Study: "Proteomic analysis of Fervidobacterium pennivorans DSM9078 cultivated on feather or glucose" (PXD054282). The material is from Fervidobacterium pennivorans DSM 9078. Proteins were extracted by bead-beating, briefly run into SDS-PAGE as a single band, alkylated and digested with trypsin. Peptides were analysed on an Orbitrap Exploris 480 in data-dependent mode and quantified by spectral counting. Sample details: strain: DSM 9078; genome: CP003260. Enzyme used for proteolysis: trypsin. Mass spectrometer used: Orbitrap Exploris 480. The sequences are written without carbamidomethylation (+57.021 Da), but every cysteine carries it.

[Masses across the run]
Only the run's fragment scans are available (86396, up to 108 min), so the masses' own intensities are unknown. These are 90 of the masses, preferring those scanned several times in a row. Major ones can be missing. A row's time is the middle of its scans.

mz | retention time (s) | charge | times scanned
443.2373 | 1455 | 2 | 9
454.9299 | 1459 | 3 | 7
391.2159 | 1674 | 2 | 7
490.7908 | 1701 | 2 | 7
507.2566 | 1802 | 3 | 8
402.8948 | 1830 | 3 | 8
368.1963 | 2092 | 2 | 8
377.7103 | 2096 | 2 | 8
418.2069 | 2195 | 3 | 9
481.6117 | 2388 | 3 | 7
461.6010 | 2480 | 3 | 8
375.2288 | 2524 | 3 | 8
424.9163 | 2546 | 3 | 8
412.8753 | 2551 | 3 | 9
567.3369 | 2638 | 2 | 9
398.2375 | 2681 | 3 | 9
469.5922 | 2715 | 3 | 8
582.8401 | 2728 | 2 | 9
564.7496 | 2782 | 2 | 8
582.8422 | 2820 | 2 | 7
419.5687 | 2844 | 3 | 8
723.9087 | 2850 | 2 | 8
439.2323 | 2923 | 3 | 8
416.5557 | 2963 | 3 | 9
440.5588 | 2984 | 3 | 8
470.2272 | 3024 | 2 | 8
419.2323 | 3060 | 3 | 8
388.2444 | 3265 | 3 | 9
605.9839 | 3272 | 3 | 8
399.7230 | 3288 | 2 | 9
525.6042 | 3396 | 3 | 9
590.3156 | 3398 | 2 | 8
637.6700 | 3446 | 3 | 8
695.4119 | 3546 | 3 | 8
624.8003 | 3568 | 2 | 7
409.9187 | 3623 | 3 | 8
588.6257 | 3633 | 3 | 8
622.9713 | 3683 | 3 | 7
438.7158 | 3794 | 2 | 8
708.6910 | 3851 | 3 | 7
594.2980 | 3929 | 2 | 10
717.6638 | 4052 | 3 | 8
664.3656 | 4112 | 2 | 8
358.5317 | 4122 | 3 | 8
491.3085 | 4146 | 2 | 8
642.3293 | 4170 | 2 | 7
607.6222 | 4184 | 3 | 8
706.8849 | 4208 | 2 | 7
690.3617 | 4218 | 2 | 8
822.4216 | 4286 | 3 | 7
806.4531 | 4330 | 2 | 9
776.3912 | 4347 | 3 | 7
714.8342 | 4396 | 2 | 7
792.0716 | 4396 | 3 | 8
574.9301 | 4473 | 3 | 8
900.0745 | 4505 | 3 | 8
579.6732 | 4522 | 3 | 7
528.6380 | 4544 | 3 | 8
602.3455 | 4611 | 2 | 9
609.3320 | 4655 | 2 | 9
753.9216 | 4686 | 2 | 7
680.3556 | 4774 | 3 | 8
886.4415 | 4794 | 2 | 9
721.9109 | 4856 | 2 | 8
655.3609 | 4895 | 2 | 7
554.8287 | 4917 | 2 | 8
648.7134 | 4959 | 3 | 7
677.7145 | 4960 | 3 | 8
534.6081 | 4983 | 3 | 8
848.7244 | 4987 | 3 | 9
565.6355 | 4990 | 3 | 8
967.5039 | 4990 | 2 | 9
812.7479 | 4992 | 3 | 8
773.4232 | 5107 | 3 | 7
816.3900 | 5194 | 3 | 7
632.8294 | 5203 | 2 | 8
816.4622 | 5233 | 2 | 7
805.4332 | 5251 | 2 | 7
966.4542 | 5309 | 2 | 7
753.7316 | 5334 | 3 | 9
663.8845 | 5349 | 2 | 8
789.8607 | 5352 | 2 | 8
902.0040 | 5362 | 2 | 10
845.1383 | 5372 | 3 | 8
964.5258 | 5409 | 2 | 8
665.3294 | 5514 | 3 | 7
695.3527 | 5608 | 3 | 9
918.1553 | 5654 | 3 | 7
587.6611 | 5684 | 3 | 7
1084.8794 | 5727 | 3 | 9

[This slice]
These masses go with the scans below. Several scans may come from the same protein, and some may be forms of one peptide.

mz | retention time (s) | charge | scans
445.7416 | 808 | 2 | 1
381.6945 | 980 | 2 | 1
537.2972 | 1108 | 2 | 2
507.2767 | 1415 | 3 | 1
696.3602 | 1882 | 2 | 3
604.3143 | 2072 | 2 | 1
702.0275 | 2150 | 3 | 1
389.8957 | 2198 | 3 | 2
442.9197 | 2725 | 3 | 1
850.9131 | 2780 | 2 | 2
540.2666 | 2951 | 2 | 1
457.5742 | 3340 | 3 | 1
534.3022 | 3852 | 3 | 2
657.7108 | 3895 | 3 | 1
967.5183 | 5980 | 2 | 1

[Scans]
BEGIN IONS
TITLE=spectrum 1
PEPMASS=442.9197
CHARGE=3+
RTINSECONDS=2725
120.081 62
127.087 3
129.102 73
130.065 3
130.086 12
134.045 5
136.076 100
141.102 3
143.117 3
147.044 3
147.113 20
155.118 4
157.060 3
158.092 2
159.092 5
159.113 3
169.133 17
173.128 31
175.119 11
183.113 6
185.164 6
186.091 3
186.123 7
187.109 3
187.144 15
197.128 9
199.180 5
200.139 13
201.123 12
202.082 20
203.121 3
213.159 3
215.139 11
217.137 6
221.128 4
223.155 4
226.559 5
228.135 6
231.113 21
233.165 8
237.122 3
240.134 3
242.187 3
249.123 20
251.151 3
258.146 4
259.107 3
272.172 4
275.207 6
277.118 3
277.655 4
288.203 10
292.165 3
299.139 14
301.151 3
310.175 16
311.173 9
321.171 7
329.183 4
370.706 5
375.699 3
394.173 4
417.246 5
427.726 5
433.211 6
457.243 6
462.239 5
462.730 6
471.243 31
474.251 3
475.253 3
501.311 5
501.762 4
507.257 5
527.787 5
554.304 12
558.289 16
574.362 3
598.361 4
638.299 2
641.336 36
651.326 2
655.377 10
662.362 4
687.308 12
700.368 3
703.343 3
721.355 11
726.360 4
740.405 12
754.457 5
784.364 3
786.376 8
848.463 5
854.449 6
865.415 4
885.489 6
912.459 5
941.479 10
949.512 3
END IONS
Peptide call: NLTIMVGPPEKK - 90%
From: Stage II sporulation protein E (SpoIIE) (Ferpe_0858, H9UBS9)
Fragment assignments:
147.113,y1
275.207,y2
501.311,y4
251.151,y4++
598.361,y5
655.377,y6
754.457,y7
885.489,y8
228.135,b2
329.183,b3
129.102,y1-H2O
130.086,y1-NH3
311.173,b3-H2O
200.139,a2

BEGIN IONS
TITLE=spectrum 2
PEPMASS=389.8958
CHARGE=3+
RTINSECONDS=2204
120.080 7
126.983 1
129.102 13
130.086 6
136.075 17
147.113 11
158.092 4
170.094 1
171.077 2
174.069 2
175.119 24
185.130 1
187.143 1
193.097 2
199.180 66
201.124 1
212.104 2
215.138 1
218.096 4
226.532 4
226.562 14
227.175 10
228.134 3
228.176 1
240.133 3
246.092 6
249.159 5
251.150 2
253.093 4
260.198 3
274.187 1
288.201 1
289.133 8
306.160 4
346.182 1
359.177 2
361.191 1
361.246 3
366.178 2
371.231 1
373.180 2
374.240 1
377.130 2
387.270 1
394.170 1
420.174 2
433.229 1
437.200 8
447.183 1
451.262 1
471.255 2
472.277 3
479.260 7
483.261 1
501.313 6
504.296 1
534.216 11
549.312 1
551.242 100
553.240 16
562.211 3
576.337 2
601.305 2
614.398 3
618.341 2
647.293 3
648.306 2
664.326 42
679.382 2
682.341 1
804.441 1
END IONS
Peptide call: LIHDISQTLK - 99%
From: Stage II sporulation protein E (SpoIIE) (Ferpe_0858, H9UBS9)
Fragment assignments:
147.113,y1
260.198,y2
361.246,y3
576.337,y5
804.441,y7
471.255,y8++
227.175,b2
479.260,b4
240.133,b4++
679.382,b6
129.102,y1-H2O
130.086,y1-NH3
472.277,y4-NH3
199.180,a2
366.178,int IHD

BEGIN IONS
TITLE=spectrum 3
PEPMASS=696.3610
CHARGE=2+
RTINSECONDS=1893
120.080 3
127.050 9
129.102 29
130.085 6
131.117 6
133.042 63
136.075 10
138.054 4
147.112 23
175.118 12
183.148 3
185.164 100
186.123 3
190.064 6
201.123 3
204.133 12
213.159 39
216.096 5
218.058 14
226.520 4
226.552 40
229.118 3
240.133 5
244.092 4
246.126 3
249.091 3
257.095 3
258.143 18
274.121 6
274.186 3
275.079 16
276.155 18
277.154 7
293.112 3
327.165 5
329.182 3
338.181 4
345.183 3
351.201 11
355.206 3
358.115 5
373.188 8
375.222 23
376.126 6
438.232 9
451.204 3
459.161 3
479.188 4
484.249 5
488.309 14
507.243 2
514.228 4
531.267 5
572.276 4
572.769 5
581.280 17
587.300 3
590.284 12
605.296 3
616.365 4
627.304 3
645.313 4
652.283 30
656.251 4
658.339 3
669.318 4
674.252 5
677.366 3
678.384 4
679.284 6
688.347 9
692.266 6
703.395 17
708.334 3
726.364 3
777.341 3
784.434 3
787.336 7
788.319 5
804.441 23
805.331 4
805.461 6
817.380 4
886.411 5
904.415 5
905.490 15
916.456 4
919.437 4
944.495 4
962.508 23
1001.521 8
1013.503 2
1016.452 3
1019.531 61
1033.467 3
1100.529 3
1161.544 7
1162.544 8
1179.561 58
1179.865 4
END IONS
Peptide call: VICGGTTSQIVEK - 99%
From: Stage II sporulation protein E (SpoIIE) (Ferpe_0858, H9UBS9)
Fragment assignments:
147.112,y1
276.155,y2
375.222,y3
488.309,y4
616.365,y5
703.395,y6
804.441,y7
905.490,y8
962.508,y9
1019.531,y10
1179.561,y11
590.284,y11++
213.159,b2
373.188,b3
904.415,b9
129.102,y1-H2O
130.085,y1-NH3
258.143,y2-H2O
944.495,y9-H2O
1001.521,y10-H2O
1161.544,y11-H2O
1162.544,y11-NH3
581.280,y11-H2O++
886.411,b9-H2O
185.164,a2
190.064,int CG-CO
201.123,int VE-CO
216.096,int SQ
218.058,int CG
229.118,int VE
246.126,int IC-CO
274.121,int IC
275.079,int CGG
329.182,int SQI
376.126,int CGGT
133.042,immonium C(cam)

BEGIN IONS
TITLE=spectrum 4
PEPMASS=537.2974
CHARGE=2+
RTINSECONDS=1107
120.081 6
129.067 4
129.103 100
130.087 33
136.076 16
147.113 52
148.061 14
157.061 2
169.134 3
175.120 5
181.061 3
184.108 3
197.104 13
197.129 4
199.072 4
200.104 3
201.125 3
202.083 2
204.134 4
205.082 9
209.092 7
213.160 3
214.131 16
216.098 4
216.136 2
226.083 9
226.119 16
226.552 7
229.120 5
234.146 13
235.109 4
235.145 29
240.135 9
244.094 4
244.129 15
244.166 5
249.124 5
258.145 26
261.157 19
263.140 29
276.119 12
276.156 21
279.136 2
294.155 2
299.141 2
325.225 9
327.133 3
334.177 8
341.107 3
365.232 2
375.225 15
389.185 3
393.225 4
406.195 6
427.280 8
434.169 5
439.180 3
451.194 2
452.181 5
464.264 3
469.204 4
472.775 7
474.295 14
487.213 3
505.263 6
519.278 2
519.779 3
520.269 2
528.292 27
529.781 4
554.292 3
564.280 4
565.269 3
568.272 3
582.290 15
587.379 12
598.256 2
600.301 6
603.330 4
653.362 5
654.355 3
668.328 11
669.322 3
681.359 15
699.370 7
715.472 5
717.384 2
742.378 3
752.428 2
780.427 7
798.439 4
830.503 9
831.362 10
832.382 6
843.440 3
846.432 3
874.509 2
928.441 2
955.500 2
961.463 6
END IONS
Peptide call: ENDKIVVEK - 99%
From: Stage II sporulation protein E (SpoIIE) (Ferpe_0858, H9UBS9)
Fragment assignments:
147.113,y1
276.156,y2
375.225,y3
474.295,y4
587.379,y5
715.472,y6
830.503,y7
472.775,y8++
244.094,b2
487.213,b4
600.301,b5
699.370,b6
798.439,b7
129.103,y1-H2O
130.087,y1-NH3
258.145,y2-H2O
464.264,y8-NH3++
226.083,b2-H2O
341.107,b3-H2O
469.204,b4-H2O
235.109,b4-H2O++
582.290,b5-H2O
681.359,b6-H2O
780.427,b7-H2O
216.098,a2
528.292,precursor-H2O++

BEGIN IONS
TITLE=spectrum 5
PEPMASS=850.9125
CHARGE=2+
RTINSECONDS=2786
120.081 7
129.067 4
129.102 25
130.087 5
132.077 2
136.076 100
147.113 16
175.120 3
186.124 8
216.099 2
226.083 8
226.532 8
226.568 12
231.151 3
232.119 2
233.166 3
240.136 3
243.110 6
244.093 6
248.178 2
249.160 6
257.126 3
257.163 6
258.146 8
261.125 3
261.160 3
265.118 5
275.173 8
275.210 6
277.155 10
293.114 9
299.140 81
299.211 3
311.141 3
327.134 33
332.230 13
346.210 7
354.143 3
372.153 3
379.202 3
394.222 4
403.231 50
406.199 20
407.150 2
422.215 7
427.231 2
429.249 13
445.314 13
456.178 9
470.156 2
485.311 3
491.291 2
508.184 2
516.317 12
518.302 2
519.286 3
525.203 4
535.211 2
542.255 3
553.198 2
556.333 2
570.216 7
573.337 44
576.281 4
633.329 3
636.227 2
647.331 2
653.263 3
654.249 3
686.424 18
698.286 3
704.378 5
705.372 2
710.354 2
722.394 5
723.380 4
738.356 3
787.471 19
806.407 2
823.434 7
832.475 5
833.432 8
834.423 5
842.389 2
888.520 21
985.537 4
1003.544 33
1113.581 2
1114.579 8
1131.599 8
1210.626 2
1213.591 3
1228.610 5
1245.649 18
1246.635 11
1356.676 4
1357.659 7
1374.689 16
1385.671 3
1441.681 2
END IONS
Peptide call: YYENQDTTLGIGAQK - 99%
From: Stage II sporulation protein E (SpoIIE) (Ferpe_0858, H9UBS9)
Fragment assignments:
147.113,y1
275.173,y2
346.210,y3
403.231,y4
516.317,y5
573.337,y6
686.424,y7
787.471,y8
888.520,y9
1003.544,y10
1131.599,y11
1245.649,y12
1374.689,y13
327.134,b2
456.178,b3
570.216,b4
698.286,b5
129.102,y1-H2O
130.087,y1-NH3
257.163,y2-H2O
258.146,y2-NH3
985.537,y10-H2O
1114.579,y11-NH3
1228.610,y12-NH3
1356.676,y13-H2O
1357.659,y13-NH3
553.198,b4-NH3
299.140,a2
129.067,int GA
216.099,int EN-CO
226.083,int EN-H2O
243.110,int NQ
244.093,int EN
257.126,int GAQ
265.118,int YE-CO
293.114,int YE
354.143,int ENQ-H2O
372.153,int ENQ
136.076,immonium Y

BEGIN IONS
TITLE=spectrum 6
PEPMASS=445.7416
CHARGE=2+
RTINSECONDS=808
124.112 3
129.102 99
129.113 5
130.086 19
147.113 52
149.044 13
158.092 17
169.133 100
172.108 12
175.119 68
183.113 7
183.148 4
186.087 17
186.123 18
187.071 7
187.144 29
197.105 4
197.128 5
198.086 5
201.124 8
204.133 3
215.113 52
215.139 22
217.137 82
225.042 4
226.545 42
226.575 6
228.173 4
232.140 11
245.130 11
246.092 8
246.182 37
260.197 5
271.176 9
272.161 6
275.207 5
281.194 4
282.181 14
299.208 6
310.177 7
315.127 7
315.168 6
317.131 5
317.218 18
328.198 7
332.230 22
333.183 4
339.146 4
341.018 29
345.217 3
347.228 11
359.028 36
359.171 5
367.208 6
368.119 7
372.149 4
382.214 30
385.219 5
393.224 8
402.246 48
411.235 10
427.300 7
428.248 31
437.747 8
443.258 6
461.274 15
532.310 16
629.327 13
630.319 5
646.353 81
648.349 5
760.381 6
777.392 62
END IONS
Peptide call: LMNAEGKK - 99%
From: Stage II sporulation protein E (SpoIIE) (Ferpe_0858, H9UBS9)
Fragment assignments:
147.113,y1
275.207,y2
332.230,y3
461.274,y4
532.310,y5
646.353,y6
777.392,y7
245.130,b2
359.171,b3
129.102,y1-H2O
130.086,y1-NH3
443.258,y4-H2O
629.327,y6-NH3
315.168,y6-NH3++
217.137,a2
315.127,int NAE
372.149,int NAEG

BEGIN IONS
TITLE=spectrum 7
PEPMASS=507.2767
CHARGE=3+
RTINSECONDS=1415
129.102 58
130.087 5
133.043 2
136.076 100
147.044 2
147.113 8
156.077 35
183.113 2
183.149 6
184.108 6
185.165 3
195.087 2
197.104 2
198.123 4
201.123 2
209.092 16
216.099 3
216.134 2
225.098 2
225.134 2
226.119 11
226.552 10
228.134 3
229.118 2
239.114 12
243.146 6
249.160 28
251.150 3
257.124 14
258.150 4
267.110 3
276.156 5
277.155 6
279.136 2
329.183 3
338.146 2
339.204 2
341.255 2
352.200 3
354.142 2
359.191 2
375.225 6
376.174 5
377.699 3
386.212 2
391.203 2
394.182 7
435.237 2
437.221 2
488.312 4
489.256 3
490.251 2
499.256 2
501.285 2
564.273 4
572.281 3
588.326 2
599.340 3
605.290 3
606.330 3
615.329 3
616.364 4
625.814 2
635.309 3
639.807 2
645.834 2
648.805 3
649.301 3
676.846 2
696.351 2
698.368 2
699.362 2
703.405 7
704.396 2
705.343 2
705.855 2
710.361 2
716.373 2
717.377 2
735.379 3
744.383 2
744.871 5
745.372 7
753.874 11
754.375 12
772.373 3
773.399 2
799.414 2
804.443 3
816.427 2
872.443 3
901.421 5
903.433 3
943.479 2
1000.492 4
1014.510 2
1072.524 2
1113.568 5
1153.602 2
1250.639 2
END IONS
Compared with scan 3, the neutral mass is about 128.10 Da heavier. Shared peaks include that scan's y1, y2, y3, y4, y5, y6 and y7. Shifted by that mass: that scan's b2 to 341.255 (b3 here), b3 to 501.285 (b4 here).
Peptide call: KVICGGTTSQIVEK - 90%
From: Stage II sporulation protein E (SpoIIE) (Ferpe_0858, H9UBS9)
Fragment assignments:
147.113,y1
276.156,y2
375.225,y3
488.312,y4
616.364,y5
703.405,y6
352.200,y6++
804.443,y7
696.351,y13++
341.255,b3
501.285,b4
251.150,b4++
615.329,b6
716.373,b7
129.102,y1-H2O
130.087,y1-NH3
258.150,y2-H2O
599.340,y5-NH3
698.368,b7-H2O
699.362,b7-NH3
799.414,b8-H2O
1014.510,b10-H2O
133.043,immonium C(cam)

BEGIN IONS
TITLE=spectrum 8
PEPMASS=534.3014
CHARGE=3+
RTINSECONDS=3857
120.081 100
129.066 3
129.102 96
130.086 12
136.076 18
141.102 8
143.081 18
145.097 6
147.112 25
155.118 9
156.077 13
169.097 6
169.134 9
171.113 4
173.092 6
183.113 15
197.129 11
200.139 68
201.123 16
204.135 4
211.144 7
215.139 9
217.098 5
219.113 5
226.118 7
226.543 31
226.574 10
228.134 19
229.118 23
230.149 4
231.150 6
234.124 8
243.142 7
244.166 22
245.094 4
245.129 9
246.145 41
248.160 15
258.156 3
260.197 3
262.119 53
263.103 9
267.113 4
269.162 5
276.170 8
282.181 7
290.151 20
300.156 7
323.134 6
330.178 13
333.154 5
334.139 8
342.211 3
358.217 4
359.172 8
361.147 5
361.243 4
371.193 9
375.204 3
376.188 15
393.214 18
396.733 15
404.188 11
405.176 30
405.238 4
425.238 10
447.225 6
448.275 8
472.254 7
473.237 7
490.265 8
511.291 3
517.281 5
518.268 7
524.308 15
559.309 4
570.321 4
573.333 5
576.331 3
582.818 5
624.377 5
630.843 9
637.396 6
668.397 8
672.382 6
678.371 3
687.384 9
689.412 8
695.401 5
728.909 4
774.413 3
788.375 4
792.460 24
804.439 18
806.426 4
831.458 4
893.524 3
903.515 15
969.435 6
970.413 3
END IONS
Peptide call: NLLDNKVDLQSITK - 99%
From: Stage II sporulation protein E (SpoIIE) (Ferpe_0858, H9UBS9)
Fragment assignments:
147.112,y1
248.160,y2
361.243,y3
448.275,y4
576.331,y5
689.412,y6
804.439,y7
903.515,y8
573.333,y10++
630.843,y11++
687.384,y12++
228.134,b2
129.102,y1-H2O
130.086,y1-NH3
230.149,y2-H2O
559.309,y5-NH3
672.382,y6-NH3
678.371,y12-H2O++
200.139,a2

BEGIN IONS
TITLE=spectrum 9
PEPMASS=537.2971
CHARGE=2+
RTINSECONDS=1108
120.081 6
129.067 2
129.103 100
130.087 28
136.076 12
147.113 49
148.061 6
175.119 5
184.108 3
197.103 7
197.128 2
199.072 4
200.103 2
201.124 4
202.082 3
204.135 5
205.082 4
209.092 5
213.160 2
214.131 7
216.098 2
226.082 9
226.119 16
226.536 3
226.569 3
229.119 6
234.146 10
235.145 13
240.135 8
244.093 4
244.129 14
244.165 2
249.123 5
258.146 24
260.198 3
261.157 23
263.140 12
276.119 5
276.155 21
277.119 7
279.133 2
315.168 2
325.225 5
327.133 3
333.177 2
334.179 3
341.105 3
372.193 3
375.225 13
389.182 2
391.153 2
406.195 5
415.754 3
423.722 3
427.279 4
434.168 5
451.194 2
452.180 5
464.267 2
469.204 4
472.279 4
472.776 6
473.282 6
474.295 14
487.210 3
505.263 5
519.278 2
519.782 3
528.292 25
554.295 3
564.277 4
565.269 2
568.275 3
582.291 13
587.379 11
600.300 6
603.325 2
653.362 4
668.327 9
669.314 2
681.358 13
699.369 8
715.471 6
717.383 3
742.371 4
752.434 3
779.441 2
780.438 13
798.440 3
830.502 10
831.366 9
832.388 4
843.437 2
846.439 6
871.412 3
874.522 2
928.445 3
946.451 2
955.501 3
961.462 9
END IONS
Same precursor as scan 4 and at about the same time. Shared peaks include scan 4's y1, y2, y3, y4, y5, y6, y7 and y8++.
Peptide call: ENDKIVVEK - 99%
From: Stage II sporulation protein E (SpoIIE) (Ferpe_0858, H9UBS9)
Fragment assignments:
147.113,y1
276.155,y2
375.225,y3
474.295,y4
587.379,y5
715.471,y6
830.502,y7
415.754,y7++
472.776,y8++
244.093,b2
487.210,b4
600.300,b5
699.369,b6
798.440,b7
129.103,y1-H2O
130.087,y1-NH3
258.146,y2-H2O
464.267,y8-NH3++
226.082,b2-H2O
469.204,b4-H2O
582.291,b5-H2O
681.358,b6-H2O
216.098,a2
528.292,precursor-H2O++
473.282,y8++ isotope

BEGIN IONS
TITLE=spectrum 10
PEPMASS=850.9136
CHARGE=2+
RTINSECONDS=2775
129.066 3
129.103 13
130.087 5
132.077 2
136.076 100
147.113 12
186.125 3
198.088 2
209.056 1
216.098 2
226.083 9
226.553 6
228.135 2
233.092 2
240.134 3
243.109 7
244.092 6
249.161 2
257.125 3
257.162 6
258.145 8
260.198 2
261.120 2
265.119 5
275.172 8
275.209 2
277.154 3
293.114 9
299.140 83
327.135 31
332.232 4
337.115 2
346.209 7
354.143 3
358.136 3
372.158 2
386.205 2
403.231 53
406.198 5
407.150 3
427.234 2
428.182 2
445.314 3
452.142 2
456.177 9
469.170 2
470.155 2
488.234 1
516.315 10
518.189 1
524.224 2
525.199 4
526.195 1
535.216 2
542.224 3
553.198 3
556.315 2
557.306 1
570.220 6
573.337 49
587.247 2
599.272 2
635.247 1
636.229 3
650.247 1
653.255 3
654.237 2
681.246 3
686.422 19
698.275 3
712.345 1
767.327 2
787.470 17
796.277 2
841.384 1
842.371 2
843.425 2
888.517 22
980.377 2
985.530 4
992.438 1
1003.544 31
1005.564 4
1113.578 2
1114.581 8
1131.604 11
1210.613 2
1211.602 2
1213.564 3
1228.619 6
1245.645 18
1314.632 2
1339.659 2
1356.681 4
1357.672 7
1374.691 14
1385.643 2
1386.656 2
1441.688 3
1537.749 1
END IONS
Same precursor as scan 5 and at about the same time. Shared peaks include scan 5's y6, y7, y8, y9, y10, y11, y12 and y13.
Peptide call: YYENQDTTLGIGAQK - 99%
From: Stage II sporulation protein E (SpoIIE) (Ferpe_0858, H9UBS9)
Fragment assignments:
147.113,y1
275.172,y2
346.209,y3
403.231,y4
516.315,y5
573.337,y6
686.422,y7
787.470,y8
888.517,y9
1003.544,y10
1131.604,y11
1245.645,y12
1374.691,y13
1537.749,y14
327.135,b2
456.177,b3
570.220,b4
698.275,b5
129.103,y1-H2O
130.087,y1-NH3
257.162,y2-H2O
258.145,y2-NH3
386.205,y4-NH3
556.315,y6-NH3
985.530,y10-H2O
1114.581,y11-NH3
1228.619,y12-NH3
1356.681,y13-H2O
1357.672,y13-NH3
553.198,b4-NH3
796.277,b6-NH3
299.140,a2
428.182,a3
542.224,a4
129.066,int GA
216.098,int EN-CO
226.083,int EN-H2O
228.135,int GIG
243.109,int NQ
244.092,int EN
257.125,int GAQ
265.119,int YE-CO
293.114,int YE
358.136,int NQD
535.216,int YENQ
136.076,immonium Y

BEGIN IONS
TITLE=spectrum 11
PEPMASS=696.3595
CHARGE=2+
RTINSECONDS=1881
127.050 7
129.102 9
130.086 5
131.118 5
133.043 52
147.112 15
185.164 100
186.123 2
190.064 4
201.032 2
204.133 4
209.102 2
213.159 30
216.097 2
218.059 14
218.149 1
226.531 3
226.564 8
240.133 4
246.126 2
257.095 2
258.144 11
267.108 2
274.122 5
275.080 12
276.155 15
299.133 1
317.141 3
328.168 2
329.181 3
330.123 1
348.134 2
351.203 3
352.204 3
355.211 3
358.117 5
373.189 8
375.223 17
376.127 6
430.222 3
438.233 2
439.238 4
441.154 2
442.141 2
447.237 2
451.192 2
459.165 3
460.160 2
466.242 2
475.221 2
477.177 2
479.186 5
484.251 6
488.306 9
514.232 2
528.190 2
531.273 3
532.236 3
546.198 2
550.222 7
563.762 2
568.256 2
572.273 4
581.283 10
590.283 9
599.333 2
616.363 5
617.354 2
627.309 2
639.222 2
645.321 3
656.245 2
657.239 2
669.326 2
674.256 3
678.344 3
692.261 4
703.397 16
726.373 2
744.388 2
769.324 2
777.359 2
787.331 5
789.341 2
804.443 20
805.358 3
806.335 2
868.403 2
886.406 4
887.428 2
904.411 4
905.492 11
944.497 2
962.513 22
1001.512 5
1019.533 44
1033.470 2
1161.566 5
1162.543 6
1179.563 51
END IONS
The same precursor as scan 3 and at about the same time. The peaks in common include scan 3's y5, y6, y7, y8, y9, y10, y11 and y11++.
Peptide call: VICGGTTSQIVEK - 90%
From: Stage II sporulation protein E (SpoIIE) (Ferpe_0858, H9UBS9)
Fragment assignments:
147.112,y1
276.155,y2
375.223,y3
488.306,y4
616.363,y5
703.397,y6
352.204,y6++
804.443,y7
905.492,y8
962.513,y9
1019.533,y10
1179.563,y11
590.283,y11++
213.159,b2
373.189,b3
904.411,b9
129.102,y1-H2O
130.086,y1-NH3
258.144,y2-H2O
599.333,y5-NH3
944.497,y9-H2O
1162.543,y11-NH3
581.283,y11-H2O++
886.406,b9-H2O
185.164,a2
190.064,int CG-CO
216.097,int SQ
218.059,int CG
246.126,int IC-CO
274.122,int IC
275.080,int CGG
329.181,int SQI
376.127,int CGGT
133.043,immonium C(cam)

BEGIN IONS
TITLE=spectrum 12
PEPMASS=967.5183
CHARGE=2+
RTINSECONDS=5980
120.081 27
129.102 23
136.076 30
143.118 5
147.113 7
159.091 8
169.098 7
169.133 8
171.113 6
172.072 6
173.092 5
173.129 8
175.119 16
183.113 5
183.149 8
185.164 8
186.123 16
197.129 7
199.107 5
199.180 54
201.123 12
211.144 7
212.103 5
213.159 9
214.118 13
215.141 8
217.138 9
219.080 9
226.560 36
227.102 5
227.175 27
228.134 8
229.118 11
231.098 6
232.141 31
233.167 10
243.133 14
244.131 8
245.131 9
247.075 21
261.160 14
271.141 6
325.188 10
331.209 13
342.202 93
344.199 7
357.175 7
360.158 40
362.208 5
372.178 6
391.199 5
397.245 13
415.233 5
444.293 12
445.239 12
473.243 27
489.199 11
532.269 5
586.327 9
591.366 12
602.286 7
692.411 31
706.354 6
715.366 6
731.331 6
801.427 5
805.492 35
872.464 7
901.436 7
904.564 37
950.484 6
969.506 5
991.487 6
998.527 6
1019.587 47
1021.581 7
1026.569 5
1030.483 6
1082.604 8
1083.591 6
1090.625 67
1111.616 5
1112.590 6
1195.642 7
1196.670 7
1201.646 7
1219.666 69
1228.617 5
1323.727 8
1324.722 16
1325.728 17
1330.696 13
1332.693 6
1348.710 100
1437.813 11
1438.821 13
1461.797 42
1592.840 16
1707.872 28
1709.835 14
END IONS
Peptide call: LIDMLEEADVITFLVGR - 99%
From: Stage II sporulation protein E (SpoIIE) (Ferpe_0858, H9UBS9)
Fragment assignments:
175.119,y1
232.141,y2
331.209,y3
444.293,y4
591.366,y5
692.411,y6
805.492,y7
904.564,y8
1019.587,y9
1090.625,y10
1219.666,y11
1348.710,y12
1461.797,y13
1592.840,y14
1707.872,y15
227.175,b2
342.202,b3
473.243,b4
586.327,b5
715.366,b6
1030.483,b9
1201.646,y11-H2O
1330.696,y12-H2O
199.180,a2
185.164,int VI-CO
197.129,int IT-H2O
201.123,int ID-CO
213.159,int VI
215.141,int IT
217.138,int ML-CO
219.080,int DM-CO
229.118,int ID
233.167,int FL-CO
243.133,int LE
245.131,int ML
247.075,int DM
261.160,int FL
344.199,int ITF-H2O
360.158,int IDM
362.208,int ITF
372.178,int LEE
489.199,int DMLE
120.081,immonium F

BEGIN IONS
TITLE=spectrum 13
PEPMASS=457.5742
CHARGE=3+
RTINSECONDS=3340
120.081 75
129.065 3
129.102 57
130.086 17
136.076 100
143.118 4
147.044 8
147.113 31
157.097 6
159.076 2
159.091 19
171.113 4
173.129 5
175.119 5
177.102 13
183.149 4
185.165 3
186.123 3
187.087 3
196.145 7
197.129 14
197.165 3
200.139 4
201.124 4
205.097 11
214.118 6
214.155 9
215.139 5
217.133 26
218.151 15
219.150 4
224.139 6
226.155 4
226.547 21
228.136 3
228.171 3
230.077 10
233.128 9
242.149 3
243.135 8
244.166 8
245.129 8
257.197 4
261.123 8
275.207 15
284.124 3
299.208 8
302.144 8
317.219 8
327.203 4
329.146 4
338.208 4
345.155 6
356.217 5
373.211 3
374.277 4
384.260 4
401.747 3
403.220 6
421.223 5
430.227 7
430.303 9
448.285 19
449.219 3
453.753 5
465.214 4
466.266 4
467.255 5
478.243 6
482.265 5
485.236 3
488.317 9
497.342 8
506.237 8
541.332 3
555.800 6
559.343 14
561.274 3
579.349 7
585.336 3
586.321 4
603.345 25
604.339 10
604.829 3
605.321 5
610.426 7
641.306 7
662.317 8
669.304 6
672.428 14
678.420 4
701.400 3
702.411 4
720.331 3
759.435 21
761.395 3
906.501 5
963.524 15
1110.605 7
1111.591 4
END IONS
Peptide call: YPFGFGVDNVKK - 99%
From: Stage II sporulation protein E (SpoIIE) (Ferpe_0858, H9UBS9)
Fragment assignments:
147.113,y1
275.207,y2
374.277,y3
488.317,y4
603.345,y5
702.411,y6
759.435,y7
906.501,y8
453.753,y8++
963.524,y9
482.265,y9++
1110.605,y10
555.800,y10++
403.220,y11+++
261.123,b2
465.214,b4
669.304,b6
129.102,y1-H2O
130.086,y1-NH3
257.197,y2-H2O
585.336,y5-H2O
586.321,y5-NH3
233.128,a2
641.306,a6
157.097,int GV
177.102,int FG-CO
186.123,int NV-CO
205.097,int FG
214.118,int NV
217.133,int PF-CO
228.171,int VK
230.077,int DN
245.129,int PF
329.146,int VDN
449.219,int PFGF
506.237,int PFGFG
120.081,immonium F
136.076,immonium Y

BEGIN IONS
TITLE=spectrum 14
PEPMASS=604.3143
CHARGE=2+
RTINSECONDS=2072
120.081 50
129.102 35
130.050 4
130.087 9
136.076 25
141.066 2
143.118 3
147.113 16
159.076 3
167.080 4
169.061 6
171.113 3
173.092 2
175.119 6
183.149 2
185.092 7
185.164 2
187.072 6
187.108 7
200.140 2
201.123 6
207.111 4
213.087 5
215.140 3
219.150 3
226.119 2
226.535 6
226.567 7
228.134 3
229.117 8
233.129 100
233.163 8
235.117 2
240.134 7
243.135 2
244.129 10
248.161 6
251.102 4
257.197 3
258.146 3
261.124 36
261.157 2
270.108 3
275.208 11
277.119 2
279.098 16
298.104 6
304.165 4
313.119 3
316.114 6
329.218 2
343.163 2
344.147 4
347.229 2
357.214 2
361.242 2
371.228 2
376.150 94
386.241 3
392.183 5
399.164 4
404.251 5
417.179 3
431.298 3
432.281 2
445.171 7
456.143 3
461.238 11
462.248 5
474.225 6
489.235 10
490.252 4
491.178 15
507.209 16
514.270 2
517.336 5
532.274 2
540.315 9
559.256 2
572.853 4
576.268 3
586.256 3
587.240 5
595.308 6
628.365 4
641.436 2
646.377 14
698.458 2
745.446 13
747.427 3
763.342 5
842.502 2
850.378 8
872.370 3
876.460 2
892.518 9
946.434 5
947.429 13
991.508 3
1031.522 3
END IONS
Peptide call: EGEFVELEKK - 99%
From: Stage II sporulation protein E (SpoIIE) (Ferpe_0858, H9UBS9)
Fragment assignments:
147.113,y1
275.208,y2
404.251,y3
517.336,y4
646.377,y5
745.446,y6
892.518,y7
187.072,b2
316.114,b3
129.102,y1-H2O
130.087,y1-NH3
257.197,y2-H2O
386.241,y3-H2O
628.365,y5-H2O
169.061,b2-H2O
298.104,b3-H2O
445.171,b4-H2O
159.076,a2
595.308,precursor-H2O++
371.228,int LEK
120.081,immonium F

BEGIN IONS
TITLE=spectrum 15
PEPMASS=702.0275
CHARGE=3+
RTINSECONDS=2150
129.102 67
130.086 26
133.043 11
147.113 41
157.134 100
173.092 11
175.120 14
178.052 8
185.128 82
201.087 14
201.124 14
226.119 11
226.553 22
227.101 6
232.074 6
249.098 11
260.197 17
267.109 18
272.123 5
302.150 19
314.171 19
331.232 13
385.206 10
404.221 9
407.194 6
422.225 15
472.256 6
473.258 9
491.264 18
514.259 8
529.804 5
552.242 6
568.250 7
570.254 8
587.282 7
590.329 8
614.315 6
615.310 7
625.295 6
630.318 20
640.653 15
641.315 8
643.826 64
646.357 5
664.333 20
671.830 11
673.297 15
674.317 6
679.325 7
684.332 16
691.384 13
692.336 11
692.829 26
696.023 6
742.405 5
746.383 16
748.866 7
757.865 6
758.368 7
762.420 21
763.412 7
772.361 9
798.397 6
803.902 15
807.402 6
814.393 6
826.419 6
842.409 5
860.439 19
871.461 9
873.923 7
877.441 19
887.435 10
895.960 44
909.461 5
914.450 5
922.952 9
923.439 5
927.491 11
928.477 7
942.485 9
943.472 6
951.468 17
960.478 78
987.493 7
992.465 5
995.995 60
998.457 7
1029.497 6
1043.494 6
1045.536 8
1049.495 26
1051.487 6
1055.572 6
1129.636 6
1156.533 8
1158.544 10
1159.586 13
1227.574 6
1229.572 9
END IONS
Peptide call: LAEALDRGTKGDDATVCAIK - 99%
From: Stage II sporulation protein E (SpoIIE) (Ferpe_0858, H9UBS9)
Fragment assignments:
147.113,y1
260.197,y2
331.232,y3
491.264,y4
590.329,y5
691.384,y6
762.420,y7
877.441,y8
992.465,y9
1049.495,y10
746.383,y14++
803.902,y15++
860.439,y16++
895.960,y17++
960.478,y18++
640.653,y18+++
995.995,y19++
664.333,y19+++
185.128,b2
314.171,b3
385.206,b4
927.491,b9
1055.572,b10
614.315,b12++
671.830,b13++
757.865,b15++
807.402,b16++
887.435,b17++
922.952,b18++
129.102,y1-H2O
130.086,y1-NH3
1159.586,y11-H2O
951.468,y18-H2O++
987.493,y19-NH3++
909.461,b9-H2O
748.866,b15-H2O++
798.397,b16-H2O++
157.134,a2
696.023,precursor-H2O+++
173.092,int AT
201.087,int AE
201.124,int TV
232.074,int CA
272.123,int AEA
133.043,immonium C(cam)
758.368,b15++ isotope

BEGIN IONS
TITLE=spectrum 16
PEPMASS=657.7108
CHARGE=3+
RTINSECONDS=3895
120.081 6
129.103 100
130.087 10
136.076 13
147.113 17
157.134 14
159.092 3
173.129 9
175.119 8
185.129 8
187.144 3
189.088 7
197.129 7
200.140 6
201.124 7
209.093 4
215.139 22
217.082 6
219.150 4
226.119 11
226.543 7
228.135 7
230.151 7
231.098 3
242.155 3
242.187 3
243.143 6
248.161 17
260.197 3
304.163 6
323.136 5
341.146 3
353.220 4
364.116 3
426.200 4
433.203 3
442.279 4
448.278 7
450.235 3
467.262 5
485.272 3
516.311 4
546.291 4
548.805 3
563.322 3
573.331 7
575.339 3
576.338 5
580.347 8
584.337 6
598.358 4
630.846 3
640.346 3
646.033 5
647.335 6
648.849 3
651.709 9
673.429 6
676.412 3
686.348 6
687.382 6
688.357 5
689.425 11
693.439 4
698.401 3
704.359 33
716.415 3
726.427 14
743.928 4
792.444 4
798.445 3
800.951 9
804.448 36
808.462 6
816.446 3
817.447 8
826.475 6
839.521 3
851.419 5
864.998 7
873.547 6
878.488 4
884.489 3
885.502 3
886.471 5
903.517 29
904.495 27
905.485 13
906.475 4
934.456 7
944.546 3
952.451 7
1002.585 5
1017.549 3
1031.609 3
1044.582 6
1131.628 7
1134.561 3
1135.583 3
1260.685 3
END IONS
Against scan 8, the neutral mass is about 370.23 Da heavier. The peaks in common include scan 8's y4, y5, y6, y7, y8, y10++, y11++ and y12++. Moved by the same mass: scan 8's b2 to 598.358 (b5 here).
Peptide call: ELKNLLDNKVDLQSITK - 99%
From: Stage II sporulation protein E (SpoIIE) (Ferpe_0858, H9UBS9)
Fragment assignments:
147.113,y1
248.161,y2
448.278,y4
576.338,y5
689.425,y6
804.448,y7
903.517,y8
1031.609,y9
516.311,y9++
573.331,y10++
1260.685,y11
630.846,y11++
687.382,y12++
743.928,y13++
800.951,y14++
864.998,y15++
485.272,b4
243.143,b4++
598.358,b5
826.475,b7
584.337,b10++
698.401,b12++
129.103,y1-H2O
130.087,y1-NH3
230.151,y2-H2O
885.502,y8-H2O
792.444,y14-NH3++
353.220,b3-H2O
467.262,b4-H2O
580.347,b5-H2O
693.439,b6-H2O
808.462,b7-H2O
575.339,b10-H2O++
904.495,b16-NH3++
215.139,a2
651.709,precursor-H2O+++
173.129,int SI-CO
200.140,int NL-CO
201.124,int SI
228.135,int NL
242.187,int LK
Apparently also in the isolation window: TKIETDYTISIGTIEER/3 at m/z 657.01, with y1 175.119, y2 304.163, y3 433.203, y4 546.291, y5 647.335, b6 688.357, y6 704.359, y7 817.447, b7 851.419

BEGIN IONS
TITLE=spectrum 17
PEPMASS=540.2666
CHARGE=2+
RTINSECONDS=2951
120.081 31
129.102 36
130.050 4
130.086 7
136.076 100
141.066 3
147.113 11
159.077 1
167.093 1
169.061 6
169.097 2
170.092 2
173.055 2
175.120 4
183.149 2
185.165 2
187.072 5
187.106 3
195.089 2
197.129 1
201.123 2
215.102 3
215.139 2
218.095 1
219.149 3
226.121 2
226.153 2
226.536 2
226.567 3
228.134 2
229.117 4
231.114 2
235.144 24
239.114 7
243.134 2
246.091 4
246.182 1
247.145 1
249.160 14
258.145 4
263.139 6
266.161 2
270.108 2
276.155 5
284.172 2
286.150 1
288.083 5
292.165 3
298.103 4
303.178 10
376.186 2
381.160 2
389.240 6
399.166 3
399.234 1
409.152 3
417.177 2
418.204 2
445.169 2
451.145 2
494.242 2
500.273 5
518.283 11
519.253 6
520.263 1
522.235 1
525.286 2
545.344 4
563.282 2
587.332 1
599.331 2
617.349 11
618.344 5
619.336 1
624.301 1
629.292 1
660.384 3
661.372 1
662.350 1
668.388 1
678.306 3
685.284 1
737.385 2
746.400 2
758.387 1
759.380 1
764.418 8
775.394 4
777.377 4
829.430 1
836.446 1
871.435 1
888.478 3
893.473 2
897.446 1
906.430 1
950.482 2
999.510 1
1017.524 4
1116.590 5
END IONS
Relative to scan 14, the neutral mass is about 128.10 Da lighter. Recurring here: that scan's b2 and y1. Moved by the same mass: scan 14's y3 to 276.155 (y2 here), y4 to 389.240 (y3 here), y5 to 518.283 (y4 here), y6 to 617.349 (y5 here), y7 to 764.418 (y6 here).
Peptide call: EGEFVELEK - 99%
From: Stage II sporulation protein E (SpoIIE) (Ferpe_0858, H9UBS9)
Fragment assignments:
147.113,y1
276.155,y2
389.240,y3
518.283,y4
617.349,y5
764.418,y6
950.482,y8
187.072,b2
129.102,y1-H2O
130.086,y1-NH3
258.145,y2-H2O
500.273,y4-H2O
169.061,b2-H2O
298.103,b3-H2O
445.169,b4-H2O
159.077,a2
376.186,int EFV
120.081,immonium F

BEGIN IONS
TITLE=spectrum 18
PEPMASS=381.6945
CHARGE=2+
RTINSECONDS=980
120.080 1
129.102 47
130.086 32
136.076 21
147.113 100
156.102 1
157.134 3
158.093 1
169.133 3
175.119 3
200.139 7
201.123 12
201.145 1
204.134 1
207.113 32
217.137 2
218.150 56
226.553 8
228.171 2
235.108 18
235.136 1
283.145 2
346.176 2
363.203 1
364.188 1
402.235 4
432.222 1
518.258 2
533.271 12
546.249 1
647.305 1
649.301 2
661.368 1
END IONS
Relative to scan 6, this peptide measures about 128.09 Da lighter. Recurring here: scan 6's y1. Moved by the same mass: that scan's y3 to 204.134 (y2 here), y6 to 518.258 (y5 here), y7 to 649.301 (y6 here).
Peptide call: LMNAEGK - 55%
From: Stage II sporulation protein E (SpoIIE) (Ferpe_0858, H9UBS9), if the peptide is right
Fragment assignments:
147.113,y1
204.134,y2
518.258,y5
649.301,y6
129.102,y1-H2O
130.086,y1-NH3
217.137,a2

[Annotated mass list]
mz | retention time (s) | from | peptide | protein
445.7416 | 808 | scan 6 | LMNAEGKK | Stage II sporulation protein E (SpoIIE) (H9UBS9)
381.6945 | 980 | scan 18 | LMNAEGK (uncertain) | Stage II sporulation protein E (SpoIIE) (H9UBS9), if the peptide is right
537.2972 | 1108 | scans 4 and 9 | ENDKIVVEK | Stage II sporulation protein E (SpoIIE) (H9UBS9)
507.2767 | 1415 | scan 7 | KVICGGTTSQIVEK | Stage II sporulation protein E (SpoIIE) (H9UBS9)
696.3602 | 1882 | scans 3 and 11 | VICGGTTSQIVEK | Stage II sporulation protein E (SpoIIE) (H9UBS9)
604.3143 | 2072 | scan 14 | EGEFVELEKK | Stage II sporulation protein E (SpoIIE) (H9UBS9)
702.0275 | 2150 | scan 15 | LAEALDRGTKGDDATVCAIK | Stage II sporulation protein E (SpoIIE) (H9UBS9)
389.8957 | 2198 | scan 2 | LIHDISQTLK | Stage II sporulation protein E (SpoIIE) (H9UBS9)
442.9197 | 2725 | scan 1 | NLTIMVGPPEKK | Stage II sporulation protein E (SpoIIE) (H9UBS9)
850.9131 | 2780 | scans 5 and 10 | YYENQDTTLGIGAQK | Stage II sporulation protein E (SpoIIE) (H9UBS9)
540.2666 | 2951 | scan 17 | EGEFVELEK | Stage II sporulation protein E (SpoIIE) (H9UBS9)
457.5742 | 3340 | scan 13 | YPFGFGVDNVKK | Stage II sporulation protein E (SpoIIE) (H9UBS9)
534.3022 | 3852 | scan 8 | NLLDNKVDLQSITK | Stage II sporulation protein E (SpoIIE) (H9UBS9)
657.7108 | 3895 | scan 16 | ELKNLLDNKVDLQSITK | Stage II sporulation protein E (SpoIIE) (H9UBS9)
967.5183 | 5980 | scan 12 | LIDMLEEADVITFLVGR | Stage II sporulation protein E (SpoIIE) (H9UBS9)

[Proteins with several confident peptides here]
- Scans 1, 2, 3, 4, 5, 6, 7, 8, 9, 10, 11, 12, 13, 14, 15, 16 and 17: 14 peptides of Stage II sporulation protein E (SpoIIE) (Ferpe_0858, H9UBS9). These scans cover residues 118-127, 166-194, 199-218, 224-265, 307-338 and 359-368 of its 379 residues. Scan 18 may belong here too.